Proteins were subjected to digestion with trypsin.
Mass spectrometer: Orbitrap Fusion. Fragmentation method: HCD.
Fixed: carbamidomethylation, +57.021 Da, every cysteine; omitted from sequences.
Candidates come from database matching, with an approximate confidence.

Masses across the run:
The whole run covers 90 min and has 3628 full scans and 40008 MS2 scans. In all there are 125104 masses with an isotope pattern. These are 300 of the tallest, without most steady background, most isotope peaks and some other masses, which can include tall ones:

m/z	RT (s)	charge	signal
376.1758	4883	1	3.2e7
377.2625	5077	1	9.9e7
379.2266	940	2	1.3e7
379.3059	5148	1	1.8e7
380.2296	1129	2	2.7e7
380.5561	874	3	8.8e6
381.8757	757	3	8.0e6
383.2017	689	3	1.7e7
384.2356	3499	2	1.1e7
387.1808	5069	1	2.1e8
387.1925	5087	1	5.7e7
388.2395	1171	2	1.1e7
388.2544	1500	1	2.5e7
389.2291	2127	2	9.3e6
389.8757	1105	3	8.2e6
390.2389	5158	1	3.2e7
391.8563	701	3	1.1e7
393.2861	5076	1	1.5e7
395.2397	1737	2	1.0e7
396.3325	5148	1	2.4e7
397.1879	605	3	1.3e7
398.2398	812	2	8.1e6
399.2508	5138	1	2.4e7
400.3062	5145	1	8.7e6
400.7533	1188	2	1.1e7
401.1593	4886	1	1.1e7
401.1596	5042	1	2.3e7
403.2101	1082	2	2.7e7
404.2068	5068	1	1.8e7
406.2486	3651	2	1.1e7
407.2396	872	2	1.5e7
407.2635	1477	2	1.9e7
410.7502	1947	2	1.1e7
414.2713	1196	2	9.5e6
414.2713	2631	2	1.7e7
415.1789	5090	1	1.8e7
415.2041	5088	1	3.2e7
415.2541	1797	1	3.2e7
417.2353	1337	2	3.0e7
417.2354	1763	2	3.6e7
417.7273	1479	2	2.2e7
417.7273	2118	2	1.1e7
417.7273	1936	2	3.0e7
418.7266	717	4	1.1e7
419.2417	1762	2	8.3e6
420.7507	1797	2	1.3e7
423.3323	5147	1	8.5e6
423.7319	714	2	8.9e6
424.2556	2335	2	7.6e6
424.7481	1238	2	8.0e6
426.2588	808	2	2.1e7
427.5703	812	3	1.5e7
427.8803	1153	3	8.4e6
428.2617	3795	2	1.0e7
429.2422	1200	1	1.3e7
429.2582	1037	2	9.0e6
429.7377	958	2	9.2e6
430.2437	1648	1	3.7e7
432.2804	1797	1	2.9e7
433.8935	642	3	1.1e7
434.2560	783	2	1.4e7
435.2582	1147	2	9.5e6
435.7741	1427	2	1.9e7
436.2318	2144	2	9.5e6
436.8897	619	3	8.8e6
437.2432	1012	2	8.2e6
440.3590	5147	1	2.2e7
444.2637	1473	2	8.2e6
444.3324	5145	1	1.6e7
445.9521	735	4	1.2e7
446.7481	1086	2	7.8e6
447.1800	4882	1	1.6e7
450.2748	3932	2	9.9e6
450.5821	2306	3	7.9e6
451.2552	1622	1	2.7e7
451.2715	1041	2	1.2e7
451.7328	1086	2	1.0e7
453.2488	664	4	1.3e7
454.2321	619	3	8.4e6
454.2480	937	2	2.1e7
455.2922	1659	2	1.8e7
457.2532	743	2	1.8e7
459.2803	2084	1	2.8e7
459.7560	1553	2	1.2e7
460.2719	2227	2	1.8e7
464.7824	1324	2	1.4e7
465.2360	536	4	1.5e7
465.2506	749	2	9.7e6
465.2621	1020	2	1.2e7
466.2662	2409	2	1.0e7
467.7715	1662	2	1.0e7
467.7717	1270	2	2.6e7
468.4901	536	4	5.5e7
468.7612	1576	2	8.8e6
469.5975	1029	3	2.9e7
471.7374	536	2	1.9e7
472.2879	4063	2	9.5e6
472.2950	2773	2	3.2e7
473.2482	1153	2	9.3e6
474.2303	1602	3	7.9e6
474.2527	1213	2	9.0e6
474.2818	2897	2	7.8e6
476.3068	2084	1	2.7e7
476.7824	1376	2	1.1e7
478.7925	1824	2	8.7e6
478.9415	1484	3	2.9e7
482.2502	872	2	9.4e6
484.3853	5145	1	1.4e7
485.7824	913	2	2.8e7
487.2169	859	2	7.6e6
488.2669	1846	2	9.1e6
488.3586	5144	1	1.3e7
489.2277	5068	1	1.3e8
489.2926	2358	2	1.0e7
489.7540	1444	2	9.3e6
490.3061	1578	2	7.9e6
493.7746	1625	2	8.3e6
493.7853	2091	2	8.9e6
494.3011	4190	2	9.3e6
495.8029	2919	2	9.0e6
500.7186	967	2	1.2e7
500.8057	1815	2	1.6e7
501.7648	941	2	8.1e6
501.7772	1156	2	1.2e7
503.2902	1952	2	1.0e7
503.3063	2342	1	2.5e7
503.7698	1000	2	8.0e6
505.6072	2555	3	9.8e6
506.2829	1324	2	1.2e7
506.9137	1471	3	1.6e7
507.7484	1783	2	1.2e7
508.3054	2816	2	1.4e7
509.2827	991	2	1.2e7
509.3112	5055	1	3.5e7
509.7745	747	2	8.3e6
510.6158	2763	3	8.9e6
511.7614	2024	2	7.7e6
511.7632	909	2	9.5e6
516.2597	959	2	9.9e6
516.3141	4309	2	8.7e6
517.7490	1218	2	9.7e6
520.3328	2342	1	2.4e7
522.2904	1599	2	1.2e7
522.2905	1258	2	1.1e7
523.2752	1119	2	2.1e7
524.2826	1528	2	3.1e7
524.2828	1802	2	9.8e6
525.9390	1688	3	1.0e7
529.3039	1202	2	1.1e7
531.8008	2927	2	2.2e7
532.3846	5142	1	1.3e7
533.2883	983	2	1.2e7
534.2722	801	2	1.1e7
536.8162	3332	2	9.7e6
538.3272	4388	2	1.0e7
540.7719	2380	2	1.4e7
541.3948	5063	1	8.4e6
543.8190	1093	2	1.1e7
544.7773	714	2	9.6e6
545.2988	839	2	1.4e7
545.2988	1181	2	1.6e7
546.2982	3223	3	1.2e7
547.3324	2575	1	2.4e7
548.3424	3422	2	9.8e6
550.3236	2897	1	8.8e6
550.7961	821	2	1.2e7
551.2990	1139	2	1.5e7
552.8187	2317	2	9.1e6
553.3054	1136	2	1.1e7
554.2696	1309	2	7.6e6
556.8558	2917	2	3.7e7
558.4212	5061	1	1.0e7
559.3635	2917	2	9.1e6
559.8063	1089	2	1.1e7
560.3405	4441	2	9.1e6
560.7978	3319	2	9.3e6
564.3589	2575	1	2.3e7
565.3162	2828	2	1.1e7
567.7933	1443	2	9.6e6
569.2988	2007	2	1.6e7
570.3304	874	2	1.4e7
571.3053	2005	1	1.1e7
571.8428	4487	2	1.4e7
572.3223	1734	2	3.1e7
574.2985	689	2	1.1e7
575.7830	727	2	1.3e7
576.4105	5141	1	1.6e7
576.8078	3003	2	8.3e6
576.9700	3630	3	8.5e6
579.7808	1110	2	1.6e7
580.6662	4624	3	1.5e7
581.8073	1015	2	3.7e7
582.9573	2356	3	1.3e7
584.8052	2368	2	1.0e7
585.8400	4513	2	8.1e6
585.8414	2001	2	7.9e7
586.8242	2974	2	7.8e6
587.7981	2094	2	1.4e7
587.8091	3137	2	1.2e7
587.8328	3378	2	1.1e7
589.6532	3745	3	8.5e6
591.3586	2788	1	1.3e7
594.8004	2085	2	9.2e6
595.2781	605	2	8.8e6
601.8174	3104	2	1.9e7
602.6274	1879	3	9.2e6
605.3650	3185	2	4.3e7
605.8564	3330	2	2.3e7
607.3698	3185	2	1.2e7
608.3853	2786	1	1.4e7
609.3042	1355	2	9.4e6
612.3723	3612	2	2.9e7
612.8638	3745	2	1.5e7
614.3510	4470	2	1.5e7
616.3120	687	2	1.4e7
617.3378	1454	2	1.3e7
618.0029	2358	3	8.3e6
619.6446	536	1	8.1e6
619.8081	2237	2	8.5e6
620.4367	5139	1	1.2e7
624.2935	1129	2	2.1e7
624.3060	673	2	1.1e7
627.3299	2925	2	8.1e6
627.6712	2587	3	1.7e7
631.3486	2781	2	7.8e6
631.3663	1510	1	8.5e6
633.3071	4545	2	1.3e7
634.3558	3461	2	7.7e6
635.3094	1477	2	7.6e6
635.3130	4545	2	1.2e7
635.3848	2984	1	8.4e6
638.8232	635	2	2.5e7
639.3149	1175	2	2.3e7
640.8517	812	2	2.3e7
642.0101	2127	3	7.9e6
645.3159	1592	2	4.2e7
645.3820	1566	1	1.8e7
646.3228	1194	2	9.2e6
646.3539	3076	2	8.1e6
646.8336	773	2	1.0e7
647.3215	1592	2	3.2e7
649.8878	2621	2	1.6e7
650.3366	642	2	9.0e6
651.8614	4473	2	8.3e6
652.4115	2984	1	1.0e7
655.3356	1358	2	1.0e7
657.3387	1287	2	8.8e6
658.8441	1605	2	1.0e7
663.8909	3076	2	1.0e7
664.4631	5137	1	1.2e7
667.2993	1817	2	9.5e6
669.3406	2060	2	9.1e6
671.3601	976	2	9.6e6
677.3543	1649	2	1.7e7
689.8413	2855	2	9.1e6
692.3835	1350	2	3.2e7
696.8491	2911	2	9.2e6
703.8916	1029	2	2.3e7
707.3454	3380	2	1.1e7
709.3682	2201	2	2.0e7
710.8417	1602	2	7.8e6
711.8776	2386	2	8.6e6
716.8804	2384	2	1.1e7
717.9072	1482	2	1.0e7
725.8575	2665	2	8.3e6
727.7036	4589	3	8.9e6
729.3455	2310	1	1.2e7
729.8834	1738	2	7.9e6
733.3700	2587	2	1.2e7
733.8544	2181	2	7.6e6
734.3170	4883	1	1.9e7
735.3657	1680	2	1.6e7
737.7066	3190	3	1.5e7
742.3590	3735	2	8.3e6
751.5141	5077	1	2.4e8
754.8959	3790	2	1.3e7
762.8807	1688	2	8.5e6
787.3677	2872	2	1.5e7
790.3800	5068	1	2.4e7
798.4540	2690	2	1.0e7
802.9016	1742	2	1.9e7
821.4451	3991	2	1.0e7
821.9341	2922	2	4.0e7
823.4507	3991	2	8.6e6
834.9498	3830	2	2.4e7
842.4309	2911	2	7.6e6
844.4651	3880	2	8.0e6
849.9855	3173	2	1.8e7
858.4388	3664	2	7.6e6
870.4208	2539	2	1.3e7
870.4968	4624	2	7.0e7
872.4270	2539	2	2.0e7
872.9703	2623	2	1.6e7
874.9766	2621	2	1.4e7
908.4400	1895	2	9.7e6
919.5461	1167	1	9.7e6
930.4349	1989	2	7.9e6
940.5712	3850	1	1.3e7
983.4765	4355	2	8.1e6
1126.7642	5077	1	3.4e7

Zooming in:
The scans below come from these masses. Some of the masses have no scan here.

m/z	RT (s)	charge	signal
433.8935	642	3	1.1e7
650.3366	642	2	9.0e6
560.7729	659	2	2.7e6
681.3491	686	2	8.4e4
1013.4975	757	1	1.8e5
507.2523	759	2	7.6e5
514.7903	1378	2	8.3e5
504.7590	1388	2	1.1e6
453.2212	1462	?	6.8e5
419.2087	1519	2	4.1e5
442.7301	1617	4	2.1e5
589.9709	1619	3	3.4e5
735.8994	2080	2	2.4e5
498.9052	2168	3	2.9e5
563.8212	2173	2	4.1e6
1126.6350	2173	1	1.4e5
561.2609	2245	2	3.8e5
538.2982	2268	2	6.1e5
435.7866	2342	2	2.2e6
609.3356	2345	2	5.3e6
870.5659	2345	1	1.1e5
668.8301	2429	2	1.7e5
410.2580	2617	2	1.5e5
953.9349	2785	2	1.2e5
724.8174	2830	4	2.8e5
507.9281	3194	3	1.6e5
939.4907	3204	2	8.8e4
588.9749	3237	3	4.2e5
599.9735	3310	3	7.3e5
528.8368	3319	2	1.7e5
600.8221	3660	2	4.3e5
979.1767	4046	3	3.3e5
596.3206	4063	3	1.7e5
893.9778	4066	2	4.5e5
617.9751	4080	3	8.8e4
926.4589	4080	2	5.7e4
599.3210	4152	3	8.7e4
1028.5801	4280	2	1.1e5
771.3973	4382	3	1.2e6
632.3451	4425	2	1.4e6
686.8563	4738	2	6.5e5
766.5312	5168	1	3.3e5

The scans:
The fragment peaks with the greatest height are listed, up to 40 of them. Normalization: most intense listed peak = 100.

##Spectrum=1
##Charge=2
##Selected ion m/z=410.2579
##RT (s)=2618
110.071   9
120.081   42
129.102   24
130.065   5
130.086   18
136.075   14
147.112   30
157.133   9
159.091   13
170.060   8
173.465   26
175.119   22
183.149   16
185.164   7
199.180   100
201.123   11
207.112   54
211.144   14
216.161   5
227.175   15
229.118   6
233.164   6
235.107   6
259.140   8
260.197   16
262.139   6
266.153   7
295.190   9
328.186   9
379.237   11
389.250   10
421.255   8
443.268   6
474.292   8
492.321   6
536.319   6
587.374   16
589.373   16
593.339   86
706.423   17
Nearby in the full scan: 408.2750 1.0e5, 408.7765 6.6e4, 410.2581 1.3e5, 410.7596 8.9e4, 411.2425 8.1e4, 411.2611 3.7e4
Ions assigned: y1 (175.119); y3 (389.250); y4 (536.319); y5 (593.339); y6 (706.423); b2 (227.175); y2-NH3 (259.140); a2 (199.180); Imm-F (120.081)
First choice: ILGFLTR 20%; else IIGFITR 20%; else LLGFLTR 20%; else LIGFLTR 20%; else something else 20%
Leucine and isoleucine cannot be told apart here.

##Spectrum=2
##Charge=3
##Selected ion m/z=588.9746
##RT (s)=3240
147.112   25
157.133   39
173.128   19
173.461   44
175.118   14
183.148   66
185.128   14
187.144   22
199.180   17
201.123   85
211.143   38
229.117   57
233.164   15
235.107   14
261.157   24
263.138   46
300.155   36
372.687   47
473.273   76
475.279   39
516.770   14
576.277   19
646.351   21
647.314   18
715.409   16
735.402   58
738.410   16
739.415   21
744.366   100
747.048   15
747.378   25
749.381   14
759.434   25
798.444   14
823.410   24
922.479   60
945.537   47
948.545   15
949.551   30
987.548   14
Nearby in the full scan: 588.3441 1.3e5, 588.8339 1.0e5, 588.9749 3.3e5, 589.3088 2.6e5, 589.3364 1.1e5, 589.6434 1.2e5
Ions assigned: y1 (147.112); y5 (576.277); y6 (647.314); y7 (744.366); y7^2 (372.687); b8 (823.410); b9 (922.479)
First choice: VGIIGHMDVVPAGEGWK 90%

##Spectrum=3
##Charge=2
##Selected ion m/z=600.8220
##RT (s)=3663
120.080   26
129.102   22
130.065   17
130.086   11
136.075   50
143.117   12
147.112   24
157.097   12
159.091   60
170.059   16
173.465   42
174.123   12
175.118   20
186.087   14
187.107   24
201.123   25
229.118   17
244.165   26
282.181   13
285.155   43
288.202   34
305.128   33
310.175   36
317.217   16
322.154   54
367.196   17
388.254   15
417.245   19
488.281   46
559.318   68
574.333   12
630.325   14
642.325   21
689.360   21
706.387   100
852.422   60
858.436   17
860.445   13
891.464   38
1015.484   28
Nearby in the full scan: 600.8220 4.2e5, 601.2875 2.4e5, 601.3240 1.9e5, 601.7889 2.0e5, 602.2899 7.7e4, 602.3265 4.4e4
Ions assigned: y1 (175.118); y2 (288.202); y3 (417.245); y4 (488.281); y5 (559.318); y6 (706.387); y8 (891.464); b3 (310.175); b4 (367.196); b6 (642.325); y6-NH3 (689.360); a3 (282.181); internal VGQ (285.155); Imm-F (120.080)
First choice: (-17.03)-QVVGQFAAEIR 99%

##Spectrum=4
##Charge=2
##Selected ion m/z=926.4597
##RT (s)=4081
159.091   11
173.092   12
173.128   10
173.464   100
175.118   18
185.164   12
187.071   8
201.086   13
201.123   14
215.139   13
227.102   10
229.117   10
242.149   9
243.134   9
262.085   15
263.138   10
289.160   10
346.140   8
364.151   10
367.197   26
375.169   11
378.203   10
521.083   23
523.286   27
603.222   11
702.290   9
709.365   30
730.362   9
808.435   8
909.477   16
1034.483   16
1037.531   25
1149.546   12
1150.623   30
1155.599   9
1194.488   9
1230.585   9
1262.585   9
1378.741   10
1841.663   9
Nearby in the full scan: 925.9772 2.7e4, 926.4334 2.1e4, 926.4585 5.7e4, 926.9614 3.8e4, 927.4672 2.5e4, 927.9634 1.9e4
Ions assigned: y3 (367.197); y5 (523.286); y6 (709.365); y7 (808.435); y8 (909.477); y9 (1037.531); y10 (1150.623); y12 (1378.741); b2 (173.092); b6 (603.222); b7 (702.290); Imm-W (159.091)
First choice: ATDGEEVIQTVWGVGYK 99%

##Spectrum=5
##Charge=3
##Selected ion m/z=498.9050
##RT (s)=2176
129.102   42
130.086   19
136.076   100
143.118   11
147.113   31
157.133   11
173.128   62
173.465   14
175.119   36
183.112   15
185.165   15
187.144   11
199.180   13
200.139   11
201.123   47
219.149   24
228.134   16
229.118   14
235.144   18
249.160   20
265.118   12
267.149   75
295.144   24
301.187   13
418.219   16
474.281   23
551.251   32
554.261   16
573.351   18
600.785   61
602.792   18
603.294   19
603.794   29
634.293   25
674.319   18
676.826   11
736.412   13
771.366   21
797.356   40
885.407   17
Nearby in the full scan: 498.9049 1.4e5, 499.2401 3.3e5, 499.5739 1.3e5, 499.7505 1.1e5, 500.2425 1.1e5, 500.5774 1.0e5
Ions assigned: y1 (175.119); y8^2 (551.251); y9^2 (600.785); y10^2 (674.319); b2 (295.144); a2 (267.149); Imm-Y (136.076)
First choice: FFVYEADEYRR 80%; else something else 20%

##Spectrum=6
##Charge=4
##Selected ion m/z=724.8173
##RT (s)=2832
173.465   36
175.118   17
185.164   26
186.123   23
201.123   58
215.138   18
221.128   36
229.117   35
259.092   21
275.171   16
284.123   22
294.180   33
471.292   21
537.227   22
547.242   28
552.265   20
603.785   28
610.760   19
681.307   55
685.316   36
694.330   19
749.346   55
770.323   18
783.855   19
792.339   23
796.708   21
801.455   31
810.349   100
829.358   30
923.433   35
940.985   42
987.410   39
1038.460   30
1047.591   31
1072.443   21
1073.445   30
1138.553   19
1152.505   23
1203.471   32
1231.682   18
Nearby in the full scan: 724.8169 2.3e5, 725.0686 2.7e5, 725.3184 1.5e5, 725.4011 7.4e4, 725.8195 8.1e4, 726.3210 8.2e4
Ions assigned: no ion series assigned
First choice: none found

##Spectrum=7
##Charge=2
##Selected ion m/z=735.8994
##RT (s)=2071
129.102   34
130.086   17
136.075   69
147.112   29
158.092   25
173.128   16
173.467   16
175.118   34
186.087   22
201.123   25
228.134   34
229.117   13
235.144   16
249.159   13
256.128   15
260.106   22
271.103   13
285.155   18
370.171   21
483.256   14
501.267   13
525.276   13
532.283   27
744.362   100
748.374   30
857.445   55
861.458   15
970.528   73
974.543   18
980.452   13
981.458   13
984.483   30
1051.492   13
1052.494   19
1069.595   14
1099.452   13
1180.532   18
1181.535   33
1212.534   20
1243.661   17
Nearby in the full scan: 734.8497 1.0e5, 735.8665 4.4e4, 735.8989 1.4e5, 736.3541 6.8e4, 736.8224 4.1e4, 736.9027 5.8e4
Ions assigned: y1 (175.118); y5 (532.283); y7 (744.362); y8 (857.445); y9 (970.528); y10 (1069.595); y12 (1243.661); b2 (228.134); b5 (501.267); y1-NH3 (158.092); b5-H2O (483.256); internal NA (186.087)
First choice: INSSVILPDNAATR 99%

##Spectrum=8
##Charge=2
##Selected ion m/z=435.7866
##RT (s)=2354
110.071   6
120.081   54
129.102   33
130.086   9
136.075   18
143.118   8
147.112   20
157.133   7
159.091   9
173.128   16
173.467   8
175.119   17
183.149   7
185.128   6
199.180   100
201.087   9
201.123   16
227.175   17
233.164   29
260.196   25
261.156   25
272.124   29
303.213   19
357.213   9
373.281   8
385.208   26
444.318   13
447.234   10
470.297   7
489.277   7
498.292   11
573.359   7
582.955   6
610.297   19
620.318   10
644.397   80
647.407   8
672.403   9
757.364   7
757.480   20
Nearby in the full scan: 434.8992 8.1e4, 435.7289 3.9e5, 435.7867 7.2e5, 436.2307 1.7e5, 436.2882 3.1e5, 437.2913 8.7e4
Ions assigned: y1 (147.112); y2 (260.196); y3 (373.281); y4 (444.318); y5 (573.359); y6 (644.397); y7 (757.480); b2 (227.175); b5 (498.292); y1-H2O (129.102); y1-NH3 (130.086); a2 (199.180); a5 (470.297); internal IA-CO (157.133); internal IA (185.128); internal AE (201.087); internal AEA (272.124); internal IAEA (385.208)
First choice: IIAEALLK 99%

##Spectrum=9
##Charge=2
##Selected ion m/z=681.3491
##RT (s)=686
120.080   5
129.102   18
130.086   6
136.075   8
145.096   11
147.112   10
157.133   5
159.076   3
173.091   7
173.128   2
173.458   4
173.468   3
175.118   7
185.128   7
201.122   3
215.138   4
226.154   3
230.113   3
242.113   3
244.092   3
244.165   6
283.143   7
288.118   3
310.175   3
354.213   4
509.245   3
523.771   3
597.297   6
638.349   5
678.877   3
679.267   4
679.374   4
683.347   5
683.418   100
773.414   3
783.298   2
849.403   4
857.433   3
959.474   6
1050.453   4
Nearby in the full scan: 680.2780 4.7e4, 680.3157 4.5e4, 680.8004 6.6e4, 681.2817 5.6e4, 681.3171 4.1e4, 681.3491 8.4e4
Ions assigned: y1 (147.112); y2 (244.165); y7 (773.414); y9 (959.474); b2 (201.122); y1-H2O (129.102); y1-NH3 (130.086); y2-H2O (226.154); a2 (173.128)
First choice: LSTTGESTVQNPK 90%

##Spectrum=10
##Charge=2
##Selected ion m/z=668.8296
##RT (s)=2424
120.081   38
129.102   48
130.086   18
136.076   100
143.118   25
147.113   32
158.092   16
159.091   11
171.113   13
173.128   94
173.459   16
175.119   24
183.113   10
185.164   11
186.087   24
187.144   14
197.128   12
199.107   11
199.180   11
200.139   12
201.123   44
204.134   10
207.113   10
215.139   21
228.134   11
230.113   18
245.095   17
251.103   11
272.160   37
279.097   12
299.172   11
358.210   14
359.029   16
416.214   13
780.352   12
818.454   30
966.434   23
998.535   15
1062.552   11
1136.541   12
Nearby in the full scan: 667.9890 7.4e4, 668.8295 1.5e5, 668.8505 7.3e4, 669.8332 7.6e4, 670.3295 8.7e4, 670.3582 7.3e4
Ions assigned: y1 (147.113); y4 (416.214); y7 (780.352); y8 (966.434); y10 (1136.541); b2 (201.123); b3 (272.160); y1-H2O (129.102); y1-NH3 (130.086); b2-H2O (183.113); a2 (173.128); internal AV-CO (143.118); internal AV (171.113); internal SY (251.103); Imm-Y (136.076); Imm-W (159.091)
First choice: SIAVWNSYGPDK 99%

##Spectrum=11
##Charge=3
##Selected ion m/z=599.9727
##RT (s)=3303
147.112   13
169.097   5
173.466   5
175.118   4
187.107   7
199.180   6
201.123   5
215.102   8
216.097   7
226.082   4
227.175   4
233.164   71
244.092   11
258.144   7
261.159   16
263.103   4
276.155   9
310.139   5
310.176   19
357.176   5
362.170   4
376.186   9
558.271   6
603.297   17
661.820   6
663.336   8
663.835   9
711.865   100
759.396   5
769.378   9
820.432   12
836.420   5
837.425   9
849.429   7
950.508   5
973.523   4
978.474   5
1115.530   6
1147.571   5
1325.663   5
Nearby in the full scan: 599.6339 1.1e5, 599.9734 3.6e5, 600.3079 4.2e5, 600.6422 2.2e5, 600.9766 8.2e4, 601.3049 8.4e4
Ions assigned: y1 (147.112); y2 (276.155); y5 (603.297); y7 (849.429); y8 (978.474); y9 (1115.530); y9^2 (558.271); y11 (1325.663); y11^2 (663.336); y12^2 (711.865); y13^2 (769.378); b2 (261.159); b3 (376.186); b7 (820.432); y2-H2O (258.144); a2 (233.164); internal DPP (310.139); y11^2 M+1 (663.835)
First choice: FLDPPLHEFVPTEEK 99%

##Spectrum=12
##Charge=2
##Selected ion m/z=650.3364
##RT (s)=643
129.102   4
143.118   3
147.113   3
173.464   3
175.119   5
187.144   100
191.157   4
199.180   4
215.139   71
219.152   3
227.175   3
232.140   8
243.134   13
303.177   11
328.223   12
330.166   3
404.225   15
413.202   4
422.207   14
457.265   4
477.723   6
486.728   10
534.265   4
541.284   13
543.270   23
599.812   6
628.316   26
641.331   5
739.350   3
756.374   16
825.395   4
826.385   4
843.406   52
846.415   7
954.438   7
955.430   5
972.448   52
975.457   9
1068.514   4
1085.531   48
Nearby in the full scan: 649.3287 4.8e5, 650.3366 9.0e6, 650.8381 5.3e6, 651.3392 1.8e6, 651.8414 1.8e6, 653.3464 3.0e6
Ions assigned: y1 (175.119); y2 (232.140); y3 (303.177); y4 (404.225); y5 (541.284); y6 (628.316); y7 (756.374); y8 (843.406); y8^2 (422.207); y9 (972.448); y9^2 (486.728); y10 (1085.531); y10^2 (543.270); y11^2 (599.812); b2 (215.139); b3 (328.223); b4 (457.265); y7-NH3 (739.350); y8-H2O (825.395); y8-NH3 (826.385); y8-H2O^2 (413.202); y9-H2O (954.438); y9-NH3 (955.430); y9-H2O^2 (477.723); y10-H2O^2 (534.265); a2 (187.144); parent-H2O^2 (641.331); internal LL-CO (199.180); internal LL (227.175); internal LE (243.134); internal LES (330.166)
First choice: TLLESQSHTAGR 99%

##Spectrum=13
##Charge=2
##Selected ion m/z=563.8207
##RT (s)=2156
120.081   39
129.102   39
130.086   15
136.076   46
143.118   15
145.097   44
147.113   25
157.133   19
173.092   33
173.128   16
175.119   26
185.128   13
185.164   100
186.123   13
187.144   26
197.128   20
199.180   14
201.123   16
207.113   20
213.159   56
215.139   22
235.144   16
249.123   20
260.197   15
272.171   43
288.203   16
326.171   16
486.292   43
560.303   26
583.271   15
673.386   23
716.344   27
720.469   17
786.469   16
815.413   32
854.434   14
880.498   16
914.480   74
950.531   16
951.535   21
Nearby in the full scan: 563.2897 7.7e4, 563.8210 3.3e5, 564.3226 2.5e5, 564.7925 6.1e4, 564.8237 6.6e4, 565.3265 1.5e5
Ions assigned: y1 (147.113); y2 (260.197); y4 (486.292); y6 (716.344); y7 (815.413); y8 (914.480); b2 (213.159); y1-H2O (129.102); y1-NH3 (130.086); a2 (185.164)
First choice: VIVVDDPELK 99%

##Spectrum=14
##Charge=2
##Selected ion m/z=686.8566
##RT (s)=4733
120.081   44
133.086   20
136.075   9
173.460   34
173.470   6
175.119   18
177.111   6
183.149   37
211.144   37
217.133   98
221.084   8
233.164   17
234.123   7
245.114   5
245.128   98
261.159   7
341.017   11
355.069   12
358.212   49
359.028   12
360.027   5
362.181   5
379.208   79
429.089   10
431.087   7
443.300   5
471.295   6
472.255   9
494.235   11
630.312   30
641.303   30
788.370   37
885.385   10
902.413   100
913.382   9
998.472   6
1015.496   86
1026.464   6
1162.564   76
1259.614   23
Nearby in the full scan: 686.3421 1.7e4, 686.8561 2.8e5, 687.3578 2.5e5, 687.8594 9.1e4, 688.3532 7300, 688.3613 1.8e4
Ions assigned: y1 (175.119); y3 (379.208); y4 (494.235); y5 (641.303); y6 (788.370); y7 (902.413); y8 (1015.496); y9 (1162.564); y10 (1259.614); y10^2 (630.312); b2 (211.144); b3 (358.212); b4 (471.295); y3-NH3 (362.181); y7-NH3 (885.385); y8-NH3 (998.472); a2 (183.149); a4 (443.300); internal PF-CO (217.133); internal FI-CO (233.164); internal PF (245.128); internal FI (261.159); internal PFIN (472.255); Imm-F (120.081)
First choice: IPFINFFDGFR 99%

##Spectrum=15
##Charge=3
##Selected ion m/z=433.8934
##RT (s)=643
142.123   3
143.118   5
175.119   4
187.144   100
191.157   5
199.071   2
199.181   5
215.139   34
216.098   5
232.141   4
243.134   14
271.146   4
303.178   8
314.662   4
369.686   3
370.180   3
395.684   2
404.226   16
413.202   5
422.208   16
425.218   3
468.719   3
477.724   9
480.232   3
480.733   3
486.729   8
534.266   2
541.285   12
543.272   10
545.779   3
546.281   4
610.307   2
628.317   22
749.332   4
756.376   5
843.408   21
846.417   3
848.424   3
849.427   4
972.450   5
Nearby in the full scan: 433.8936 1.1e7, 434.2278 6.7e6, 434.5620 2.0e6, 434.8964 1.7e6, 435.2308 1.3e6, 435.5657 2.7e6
The same neutral mass as scan 12, at another charge and at about the same time. Recurring here: that scan's y5, y6, y7, y8, y8^2, y9, y9^2 and y10^2.
Ions assigned: y1 (175.119); y2 (232.141); y3 (303.178); y4 (404.226); y5 (541.285); y5^2 (271.146); y6 (628.317); y6^2 (314.662); y7 (756.376); y8 (843.408); y8^2 (422.208); y9 (972.450); y9^2 (486.729); y10^2 (543.272); b2 (215.139); y6-H2O (610.307); y7-H2O^2 (369.686); y7-NH3^2 (370.180); y8-H2O^2 (413.202); y9-H2O^2 (477.724); y10-H2O^2 (534.266); a2 (187.144); internal SQ (216.098); internal LE (243.134)
First choice: TLLESQSHTAGR 99%

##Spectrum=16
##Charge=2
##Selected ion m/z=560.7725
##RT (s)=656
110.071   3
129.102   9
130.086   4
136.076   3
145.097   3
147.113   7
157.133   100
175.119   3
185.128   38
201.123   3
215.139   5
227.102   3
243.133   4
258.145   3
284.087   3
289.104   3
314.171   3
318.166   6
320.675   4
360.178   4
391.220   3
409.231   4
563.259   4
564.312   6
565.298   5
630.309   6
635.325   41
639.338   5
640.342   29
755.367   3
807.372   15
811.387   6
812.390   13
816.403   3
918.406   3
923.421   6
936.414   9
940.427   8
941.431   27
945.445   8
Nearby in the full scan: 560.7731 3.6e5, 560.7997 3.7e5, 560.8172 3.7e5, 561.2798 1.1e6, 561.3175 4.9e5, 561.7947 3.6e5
Ions assigned: y1 (147.113); y1-H2O (129.102); y1-NH3 (130.086)
First choice: QTGVDPQNMK picked at isotope +3 35%; else something else 65%

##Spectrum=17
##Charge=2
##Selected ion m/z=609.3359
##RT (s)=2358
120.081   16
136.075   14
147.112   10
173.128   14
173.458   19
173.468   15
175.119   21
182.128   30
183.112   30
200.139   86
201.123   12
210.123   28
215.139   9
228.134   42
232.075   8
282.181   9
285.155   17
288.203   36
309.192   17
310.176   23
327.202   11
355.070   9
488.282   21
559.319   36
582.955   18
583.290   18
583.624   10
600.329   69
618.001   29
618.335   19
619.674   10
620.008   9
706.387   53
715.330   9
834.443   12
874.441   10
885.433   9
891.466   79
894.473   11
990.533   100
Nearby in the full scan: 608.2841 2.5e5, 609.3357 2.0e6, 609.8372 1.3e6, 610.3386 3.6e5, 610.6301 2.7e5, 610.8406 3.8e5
Relative to scan 3, the neutral mass is about 17.03 Da heavier. Shared peaks include scan 3's y1, y2, y4, y5, y6 and y8. Shifted by that mass: that scan's b3 to 327.202.
Ions assigned: y1 (175.119); y2 (288.203); y4 (488.282); y5 (559.319); y6 (706.387); y7 (834.443); y8 (891.466); y9 (990.533); b2 (228.134); b3 (327.202); y8-NH3 (874.441); b2-H2O (210.123); b3-H2O (309.192); b3-NH3 (310.176); a2 (200.139); parent-H2O^2 (600.329); internal VGQ (285.155); Imm-F (120.081)
First choice: QVVGQFAAEIR 99%

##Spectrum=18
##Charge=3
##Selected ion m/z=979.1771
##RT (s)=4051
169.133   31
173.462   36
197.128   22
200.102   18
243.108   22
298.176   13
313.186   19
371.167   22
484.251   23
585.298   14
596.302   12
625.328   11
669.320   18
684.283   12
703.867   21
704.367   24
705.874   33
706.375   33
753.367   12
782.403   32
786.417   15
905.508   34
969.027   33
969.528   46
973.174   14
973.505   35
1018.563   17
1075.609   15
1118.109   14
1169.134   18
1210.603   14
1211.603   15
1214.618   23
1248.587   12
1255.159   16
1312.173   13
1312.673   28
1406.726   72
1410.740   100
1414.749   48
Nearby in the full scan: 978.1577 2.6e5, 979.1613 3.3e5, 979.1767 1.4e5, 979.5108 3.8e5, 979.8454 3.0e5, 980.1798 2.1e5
Ions assigned: y5 (596.302); y8 (905.508); y10 (1075.609); y18^2 (969.027); y19^2 (1018.563); y21^2 (1118.109); y25^2 (1312.173); b2 (200.102); b3 (313.186); b7-NH3 (684.283); parent-H2O^3 (973.174); parent-NH3^3 (973.505); y18^2 M+1 (969.528); y25^2 M+1 (1312.673)
First choice: QAIDGDTAQVGPQISEHLGIPVISYAQK 90%

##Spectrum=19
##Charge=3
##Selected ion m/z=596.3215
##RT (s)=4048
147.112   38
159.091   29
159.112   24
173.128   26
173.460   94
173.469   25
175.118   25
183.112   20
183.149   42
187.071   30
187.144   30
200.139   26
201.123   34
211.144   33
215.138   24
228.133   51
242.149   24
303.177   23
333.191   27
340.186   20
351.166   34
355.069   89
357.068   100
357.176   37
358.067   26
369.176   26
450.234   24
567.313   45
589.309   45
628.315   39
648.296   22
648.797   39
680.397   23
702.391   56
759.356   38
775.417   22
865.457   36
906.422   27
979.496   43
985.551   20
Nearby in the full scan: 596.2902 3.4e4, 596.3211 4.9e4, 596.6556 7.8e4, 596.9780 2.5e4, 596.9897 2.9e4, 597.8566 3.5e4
Ions assigned: y1 (147.112); y2 (333.191); y4 (589.309); y5 (702.391); y6 (865.457); y7 (979.496); b2 (228.133); b3 (357.176); b5 (567.313); b6 (680.397); a2 (200.139); internal EPI (340.186); Imm-W (159.091)
First choice: VQEPIIQNYIQQWK 99%

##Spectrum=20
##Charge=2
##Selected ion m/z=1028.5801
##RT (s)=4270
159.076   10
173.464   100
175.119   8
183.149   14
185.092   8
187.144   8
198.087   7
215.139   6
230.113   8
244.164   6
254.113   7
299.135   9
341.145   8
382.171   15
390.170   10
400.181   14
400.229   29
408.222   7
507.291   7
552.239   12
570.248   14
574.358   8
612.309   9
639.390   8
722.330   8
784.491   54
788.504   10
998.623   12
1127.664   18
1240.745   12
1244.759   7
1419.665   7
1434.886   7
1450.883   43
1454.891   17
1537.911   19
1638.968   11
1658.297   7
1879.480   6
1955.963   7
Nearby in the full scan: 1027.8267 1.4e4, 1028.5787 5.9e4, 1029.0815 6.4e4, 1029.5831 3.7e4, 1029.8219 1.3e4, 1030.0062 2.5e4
Ions assigned: y5 (574.358); y7 (784.491); y9 (998.623); y10 (1127.664); y11 (1240.745); y13 (1450.883); y14 (1537.911); y15 (1638.968); b2 (159.076); b3 (230.113); b4-H2O (299.135); b5-H2O (400.181)
First choice: TGASTTSPIIETLPINTVIK 99%

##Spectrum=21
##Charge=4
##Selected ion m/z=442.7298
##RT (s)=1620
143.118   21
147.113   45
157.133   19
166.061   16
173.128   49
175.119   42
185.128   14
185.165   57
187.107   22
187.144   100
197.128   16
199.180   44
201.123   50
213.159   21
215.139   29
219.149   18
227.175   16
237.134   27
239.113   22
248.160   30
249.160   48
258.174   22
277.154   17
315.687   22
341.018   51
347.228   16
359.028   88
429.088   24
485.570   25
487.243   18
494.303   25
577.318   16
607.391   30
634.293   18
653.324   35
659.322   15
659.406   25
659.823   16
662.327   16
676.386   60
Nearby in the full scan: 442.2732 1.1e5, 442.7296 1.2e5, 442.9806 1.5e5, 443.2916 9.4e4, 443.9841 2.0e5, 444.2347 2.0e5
Ions assigned: y1 (175.119); y4^2 (258.174); y5^2 (315.687); y11^2 (659.322); y12^3 (485.570); b2 (215.139); b2-H2O (197.128); a2 (187.144); y11^2 M+1 (659.823)
First choice: TIVHENESIDDALRR 90%

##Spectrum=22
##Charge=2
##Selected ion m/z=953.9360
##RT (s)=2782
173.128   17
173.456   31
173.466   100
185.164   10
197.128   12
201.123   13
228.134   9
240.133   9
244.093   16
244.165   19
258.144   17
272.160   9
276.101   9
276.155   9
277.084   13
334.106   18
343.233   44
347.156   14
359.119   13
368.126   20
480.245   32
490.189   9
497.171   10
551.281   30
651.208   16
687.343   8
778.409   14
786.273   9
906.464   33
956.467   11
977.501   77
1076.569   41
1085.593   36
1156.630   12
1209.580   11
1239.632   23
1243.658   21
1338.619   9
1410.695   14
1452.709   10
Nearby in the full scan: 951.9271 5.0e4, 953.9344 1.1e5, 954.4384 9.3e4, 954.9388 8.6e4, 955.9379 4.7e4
Ions assigned: y2 (276.155); y4 (480.245); y5 (551.281); y7 (778.409); y9 (906.464); y10 (977.501); y11 (1076.569); y12 (1239.632); y14 (1410.695); b3 (368.126); b4 (497.171); y2-H2O (258.144); b5-CH4SO (490.189); b6-NH3 (651.208); internal NI (228.134); internal M(+15.99)E (277.084); internal GM(+15.99)E (334.106)
First choice: YGM(+15.99)EGNYVAGANIAGFEK 99%

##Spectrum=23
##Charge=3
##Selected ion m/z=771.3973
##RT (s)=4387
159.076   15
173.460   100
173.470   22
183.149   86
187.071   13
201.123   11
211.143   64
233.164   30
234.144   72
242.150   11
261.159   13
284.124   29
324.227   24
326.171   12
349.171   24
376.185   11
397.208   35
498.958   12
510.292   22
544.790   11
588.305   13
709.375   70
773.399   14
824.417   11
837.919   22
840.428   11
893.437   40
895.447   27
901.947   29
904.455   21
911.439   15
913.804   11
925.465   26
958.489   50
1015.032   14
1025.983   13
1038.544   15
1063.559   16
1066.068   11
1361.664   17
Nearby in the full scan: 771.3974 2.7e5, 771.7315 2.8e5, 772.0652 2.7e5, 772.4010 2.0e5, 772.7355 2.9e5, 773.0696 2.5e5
Ions assigned: y2 (234.144); y3 (349.171); y7 (824.417); y8 (925.465); y9 (1038.544); y10^2 (588.305); y12 (1361.664); y14^2 (773.399); y15^2 (837.919); y16^2 (901.947); y17^2 (958.489); y18^2 (1015.032); y19^2 (1063.559); y19^3 (709.375); b2 (187.071); b3 (284.124); b4 (397.208); b5 (510.292); y16-NH3^2 (893.437); a2 (159.076); internal PL-CO (183.149); internal PL (211.143); internal FI-CO (233.164); internal IQ (242.150); internal FI (261.159); internal PLI (324.227); internal DPL (326.171); internal FID (376.185)
First choice: ADPLIQEALGEHLTQSFIDSK 99%

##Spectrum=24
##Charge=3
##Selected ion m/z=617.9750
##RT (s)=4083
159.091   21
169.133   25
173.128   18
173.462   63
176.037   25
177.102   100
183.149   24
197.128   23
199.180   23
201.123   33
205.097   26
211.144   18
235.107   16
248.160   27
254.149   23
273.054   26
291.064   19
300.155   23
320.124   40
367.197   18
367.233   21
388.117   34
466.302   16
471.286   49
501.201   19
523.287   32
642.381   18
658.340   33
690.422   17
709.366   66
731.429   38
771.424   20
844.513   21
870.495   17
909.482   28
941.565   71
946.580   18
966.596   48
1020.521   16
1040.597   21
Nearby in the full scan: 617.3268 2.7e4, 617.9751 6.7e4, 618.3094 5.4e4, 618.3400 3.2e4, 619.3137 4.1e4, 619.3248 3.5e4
The same neutral mass as scan 4, in a different charge state and at about the same time. Recurring here: that scan's y3, y5, y6 and y8.
Ions assigned: y3 (367.197); y5 (523.287); y6 (709.366); y8 (909.482); y9-NH3 (1020.521); Imm-W (159.091)
First choice: ATDGEEVIQTVWGVGYK 90%

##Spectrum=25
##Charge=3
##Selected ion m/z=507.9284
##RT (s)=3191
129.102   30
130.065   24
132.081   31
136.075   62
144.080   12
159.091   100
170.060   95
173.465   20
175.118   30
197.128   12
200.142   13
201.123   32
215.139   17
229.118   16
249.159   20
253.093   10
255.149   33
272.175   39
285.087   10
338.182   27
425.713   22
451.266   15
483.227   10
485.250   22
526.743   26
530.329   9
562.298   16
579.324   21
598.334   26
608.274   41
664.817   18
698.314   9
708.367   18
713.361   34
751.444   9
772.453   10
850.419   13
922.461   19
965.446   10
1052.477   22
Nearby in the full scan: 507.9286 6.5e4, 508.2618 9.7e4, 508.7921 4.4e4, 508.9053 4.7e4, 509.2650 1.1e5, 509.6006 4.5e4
Ions assigned: y1 (175.118); y2 (338.182); y3 (451.266); y4 (579.324); y5 (708.367); y7 (922.461); y4-NH3 (562.298); b6-NH3 (698.314); Imm-Y (136.075); Imm-W (159.091)
First choice: WDGLKDVEQIYR 99%

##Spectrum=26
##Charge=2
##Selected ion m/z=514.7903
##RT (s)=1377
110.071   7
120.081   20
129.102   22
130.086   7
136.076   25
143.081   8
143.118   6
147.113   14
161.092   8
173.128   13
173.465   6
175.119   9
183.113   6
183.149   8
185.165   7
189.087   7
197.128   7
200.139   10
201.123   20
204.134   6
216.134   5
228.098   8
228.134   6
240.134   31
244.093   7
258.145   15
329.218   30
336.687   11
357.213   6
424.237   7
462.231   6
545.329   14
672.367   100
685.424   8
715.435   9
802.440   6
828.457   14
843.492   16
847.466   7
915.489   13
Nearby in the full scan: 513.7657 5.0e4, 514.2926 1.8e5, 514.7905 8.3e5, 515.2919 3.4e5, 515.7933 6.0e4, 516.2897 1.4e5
Ions assigned: y1 (175.119); y4 (462.231); y6 (672.367); y6^2 (336.687); y8 (828.457); y9 (915.489); b2 (201.123); b3 (258.145); b4 (357.213); b2-H2O (183.113); b3-H2O (240.134); a2 (173.128); a4 (329.218); internal VP (197.128)
First choice: ISGVPITEGR 99%

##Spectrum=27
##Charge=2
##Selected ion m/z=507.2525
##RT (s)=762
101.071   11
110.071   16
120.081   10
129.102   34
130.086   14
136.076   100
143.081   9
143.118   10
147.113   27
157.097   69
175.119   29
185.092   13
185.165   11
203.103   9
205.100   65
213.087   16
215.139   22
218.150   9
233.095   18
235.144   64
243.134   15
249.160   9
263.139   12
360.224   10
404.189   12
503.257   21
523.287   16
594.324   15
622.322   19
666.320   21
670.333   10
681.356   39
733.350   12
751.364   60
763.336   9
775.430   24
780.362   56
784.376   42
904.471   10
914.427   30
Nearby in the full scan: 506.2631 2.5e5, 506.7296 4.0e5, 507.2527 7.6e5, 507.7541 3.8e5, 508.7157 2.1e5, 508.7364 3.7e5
Ions assigned: y1 (147.113); y5 (622.322); y6 (751.364); y7 (914.427); b2 (263.139); y1-H2O (129.102); y1-NH3 (130.086); y6-H2O (733.350); a2 (235.144); Imm-Y (136.076)
First choice: VYETCTIK 98%
Likely interfering peptide: TMNYVNDR, 2+, precursor 506.73. Ions: y1 (175.119); b2 (233.095); y3 (404.189); y4 (503.257); y5 (666.320); y6 (780.362)

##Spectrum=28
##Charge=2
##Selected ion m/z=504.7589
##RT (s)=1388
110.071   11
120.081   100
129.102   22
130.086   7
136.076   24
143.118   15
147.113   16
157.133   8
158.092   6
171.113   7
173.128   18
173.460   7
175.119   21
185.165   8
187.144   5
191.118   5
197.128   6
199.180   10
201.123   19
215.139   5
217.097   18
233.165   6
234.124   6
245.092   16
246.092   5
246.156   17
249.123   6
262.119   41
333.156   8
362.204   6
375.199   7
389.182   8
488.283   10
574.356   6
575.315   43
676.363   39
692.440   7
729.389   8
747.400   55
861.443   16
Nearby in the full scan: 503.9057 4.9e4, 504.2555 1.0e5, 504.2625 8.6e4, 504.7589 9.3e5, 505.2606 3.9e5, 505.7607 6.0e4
Ions assigned: y1 (175.119); y2 (246.156); y3 (375.199); y4 (488.283); y5 (575.315); y6 (676.363); y7 (747.400); y8 (861.443); b2 (262.119); b3 (333.156); y1-NH3 (158.092); y7-H2O (729.389); b2-NH3 (245.092); a2 (234.124); internal SL-CO (173.128); internal SL (201.123); Imm-F (120.081)
First choice: FNATSLEAR 99%

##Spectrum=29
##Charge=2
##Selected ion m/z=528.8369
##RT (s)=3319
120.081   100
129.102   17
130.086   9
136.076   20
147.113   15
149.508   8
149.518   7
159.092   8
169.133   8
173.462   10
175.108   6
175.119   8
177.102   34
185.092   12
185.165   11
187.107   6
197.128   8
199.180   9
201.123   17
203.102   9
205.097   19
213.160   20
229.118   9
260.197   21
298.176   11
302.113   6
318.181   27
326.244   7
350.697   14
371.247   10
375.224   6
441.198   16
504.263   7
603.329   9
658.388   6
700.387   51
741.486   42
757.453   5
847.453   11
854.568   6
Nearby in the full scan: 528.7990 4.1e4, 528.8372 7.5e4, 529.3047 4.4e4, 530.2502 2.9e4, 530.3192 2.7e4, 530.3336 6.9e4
Ions assigned: y1 (147.113); y2 (260.197); y7 (741.486); y7^2 (371.247); y8 (854.568); b2 (203.102); y1-H2O (129.102); y1-NH3 (130.086); b2-H2O (185.092); b3-H2O (298.176); a2 (175.108)
First choice: TTIPILTGLK 90%

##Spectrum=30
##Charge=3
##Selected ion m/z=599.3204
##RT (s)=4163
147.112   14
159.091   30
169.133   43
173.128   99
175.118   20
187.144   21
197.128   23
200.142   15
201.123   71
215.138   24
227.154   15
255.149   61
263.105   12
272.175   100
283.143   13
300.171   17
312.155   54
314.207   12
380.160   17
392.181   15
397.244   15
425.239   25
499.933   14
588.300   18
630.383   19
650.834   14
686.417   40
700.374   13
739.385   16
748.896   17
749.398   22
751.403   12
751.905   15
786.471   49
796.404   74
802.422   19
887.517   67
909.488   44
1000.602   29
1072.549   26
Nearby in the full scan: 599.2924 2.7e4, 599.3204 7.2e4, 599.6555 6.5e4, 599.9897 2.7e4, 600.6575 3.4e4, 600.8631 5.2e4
Ions assigned: y1 (175.118); y7 (739.385); y8 (796.404); y9 (909.488); y10 (1072.549); y12^2 (650.834); y13^2 (700.374); y14^2 (748.896); b2 (300.171); b15-H2O^2 (802.422); a2 (272.175); internal PVD (312.155); internal DLY (392.181); internal LPVD (425.239); internal PVDLY (588.300); Imm-W (159.091); y14^2 M+1 (749.398)
First choice: WLPVDLYIGGAEHAVR 99%

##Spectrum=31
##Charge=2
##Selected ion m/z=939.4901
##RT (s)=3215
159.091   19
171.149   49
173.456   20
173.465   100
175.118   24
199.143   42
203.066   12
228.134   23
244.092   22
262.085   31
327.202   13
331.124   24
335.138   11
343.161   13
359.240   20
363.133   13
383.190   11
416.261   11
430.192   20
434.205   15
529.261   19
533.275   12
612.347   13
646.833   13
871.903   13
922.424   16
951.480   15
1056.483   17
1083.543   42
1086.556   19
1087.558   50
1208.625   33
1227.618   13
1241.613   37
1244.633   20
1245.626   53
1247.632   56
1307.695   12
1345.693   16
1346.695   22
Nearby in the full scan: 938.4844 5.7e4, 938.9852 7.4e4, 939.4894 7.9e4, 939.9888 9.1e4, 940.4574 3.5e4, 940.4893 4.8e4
Ions assigned: y1 (175.118); y3 (359.240); y4 (416.261); y9 (951.480); y12 (1208.625); y13 (1307.695); b2 (228.134); b3 (327.202); b13 (1346.695)
First choice: LNVNEVGTVTYVGDGIAR picked at isotope +1 90%; else LNVN(+0.98)EVGTVTYVGDGIAR 5%
The extra dalton could be deamidation or an isotope peak.

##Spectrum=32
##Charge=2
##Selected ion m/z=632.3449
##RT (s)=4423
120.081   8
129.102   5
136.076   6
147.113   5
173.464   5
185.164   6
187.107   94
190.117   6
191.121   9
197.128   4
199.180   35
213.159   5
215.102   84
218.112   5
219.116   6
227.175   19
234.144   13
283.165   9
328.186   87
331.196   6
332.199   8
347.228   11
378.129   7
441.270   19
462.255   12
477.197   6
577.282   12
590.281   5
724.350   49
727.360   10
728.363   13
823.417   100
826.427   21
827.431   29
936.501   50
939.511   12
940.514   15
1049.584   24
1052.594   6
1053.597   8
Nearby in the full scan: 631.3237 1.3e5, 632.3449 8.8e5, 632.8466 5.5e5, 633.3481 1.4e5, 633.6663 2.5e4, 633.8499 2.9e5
Ions assigned: y1 (147.113); y2 (234.144); y3 (347.228); y4 (462.255); y5 (577.282); y6 (724.350); y7 (823.417); y8 (936.501); y9 (1049.584); b2 (215.102); b3 (328.186); b4 (441.270); y1-H2O (129.102); a2 (187.107); internal VL-CO (185.164); internal LI-CO (199.180); internal VL (213.159); internal LI (227.175); internal FDD (378.129); internal VFDD (477.197); Imm-F (120.081)
First choice: DVLIVFDDLSK 99%

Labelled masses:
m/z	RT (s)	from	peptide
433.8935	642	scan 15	TLLESQSHTAGR
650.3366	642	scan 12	TLLESQSHTAGR
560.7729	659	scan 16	QTGVDPQNMK picked at isotope +3 (only a guess)
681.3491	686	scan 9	LSTTGESTVQNPK
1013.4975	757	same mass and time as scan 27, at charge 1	VYETCTIK
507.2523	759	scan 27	VYETCTIK
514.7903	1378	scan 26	ISGVPITEGR
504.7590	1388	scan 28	FNATSLEAR
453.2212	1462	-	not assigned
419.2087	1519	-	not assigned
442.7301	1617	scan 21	TIVHENESIDDALRR
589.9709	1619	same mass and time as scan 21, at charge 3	TIVHENESIDDALRR
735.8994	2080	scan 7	INSSVILPDNAATR
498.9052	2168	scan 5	FFVYEADEYRR (uncertain)
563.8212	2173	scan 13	VIVVDDPELK
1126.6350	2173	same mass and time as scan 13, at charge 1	VIVVDDPELK
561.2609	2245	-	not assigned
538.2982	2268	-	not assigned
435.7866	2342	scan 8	IIAEALLK
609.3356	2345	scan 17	QVVGQFAAEIR
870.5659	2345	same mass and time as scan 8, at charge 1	IIAEALLK
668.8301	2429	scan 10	SIAVWNSYGPDK
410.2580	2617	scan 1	ILGFLTR (I or L uncertain)
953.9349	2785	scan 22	YGM(+15.99)EGNYVAGANIAGFEK
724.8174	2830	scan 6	not assigned
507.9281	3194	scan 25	WDGLKDVEQIYR
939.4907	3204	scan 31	LNVNEVGTVTYVGDGIAR picked at isotope +1
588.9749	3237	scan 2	VGIIGHMDVVPAGEGWK
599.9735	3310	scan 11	FLDPPLHEFVPTEEK
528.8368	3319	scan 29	TTIPILTGLK
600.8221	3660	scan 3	(-17.03)-QVVGQFAAEIR
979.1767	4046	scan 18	QAIDGDTAQVGPQISEHLGIPVISYAQK
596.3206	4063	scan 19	VQEPIIQNYIQQWK
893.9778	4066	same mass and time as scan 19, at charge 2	VQEPIIQNYIQQWK
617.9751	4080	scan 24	ATDGEEVIQTVWGVGYK
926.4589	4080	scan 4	ATDGEEVIQTVWGVGYK
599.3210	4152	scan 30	WLPVDLYIGGAEHAVR
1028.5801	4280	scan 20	TGASTTSPIIETLPINTVIK
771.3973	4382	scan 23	ADPLIQEALGEHLTQSFIDSK
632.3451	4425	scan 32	DVLIVFDDLSK
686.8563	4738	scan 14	IPFINFFDGFR
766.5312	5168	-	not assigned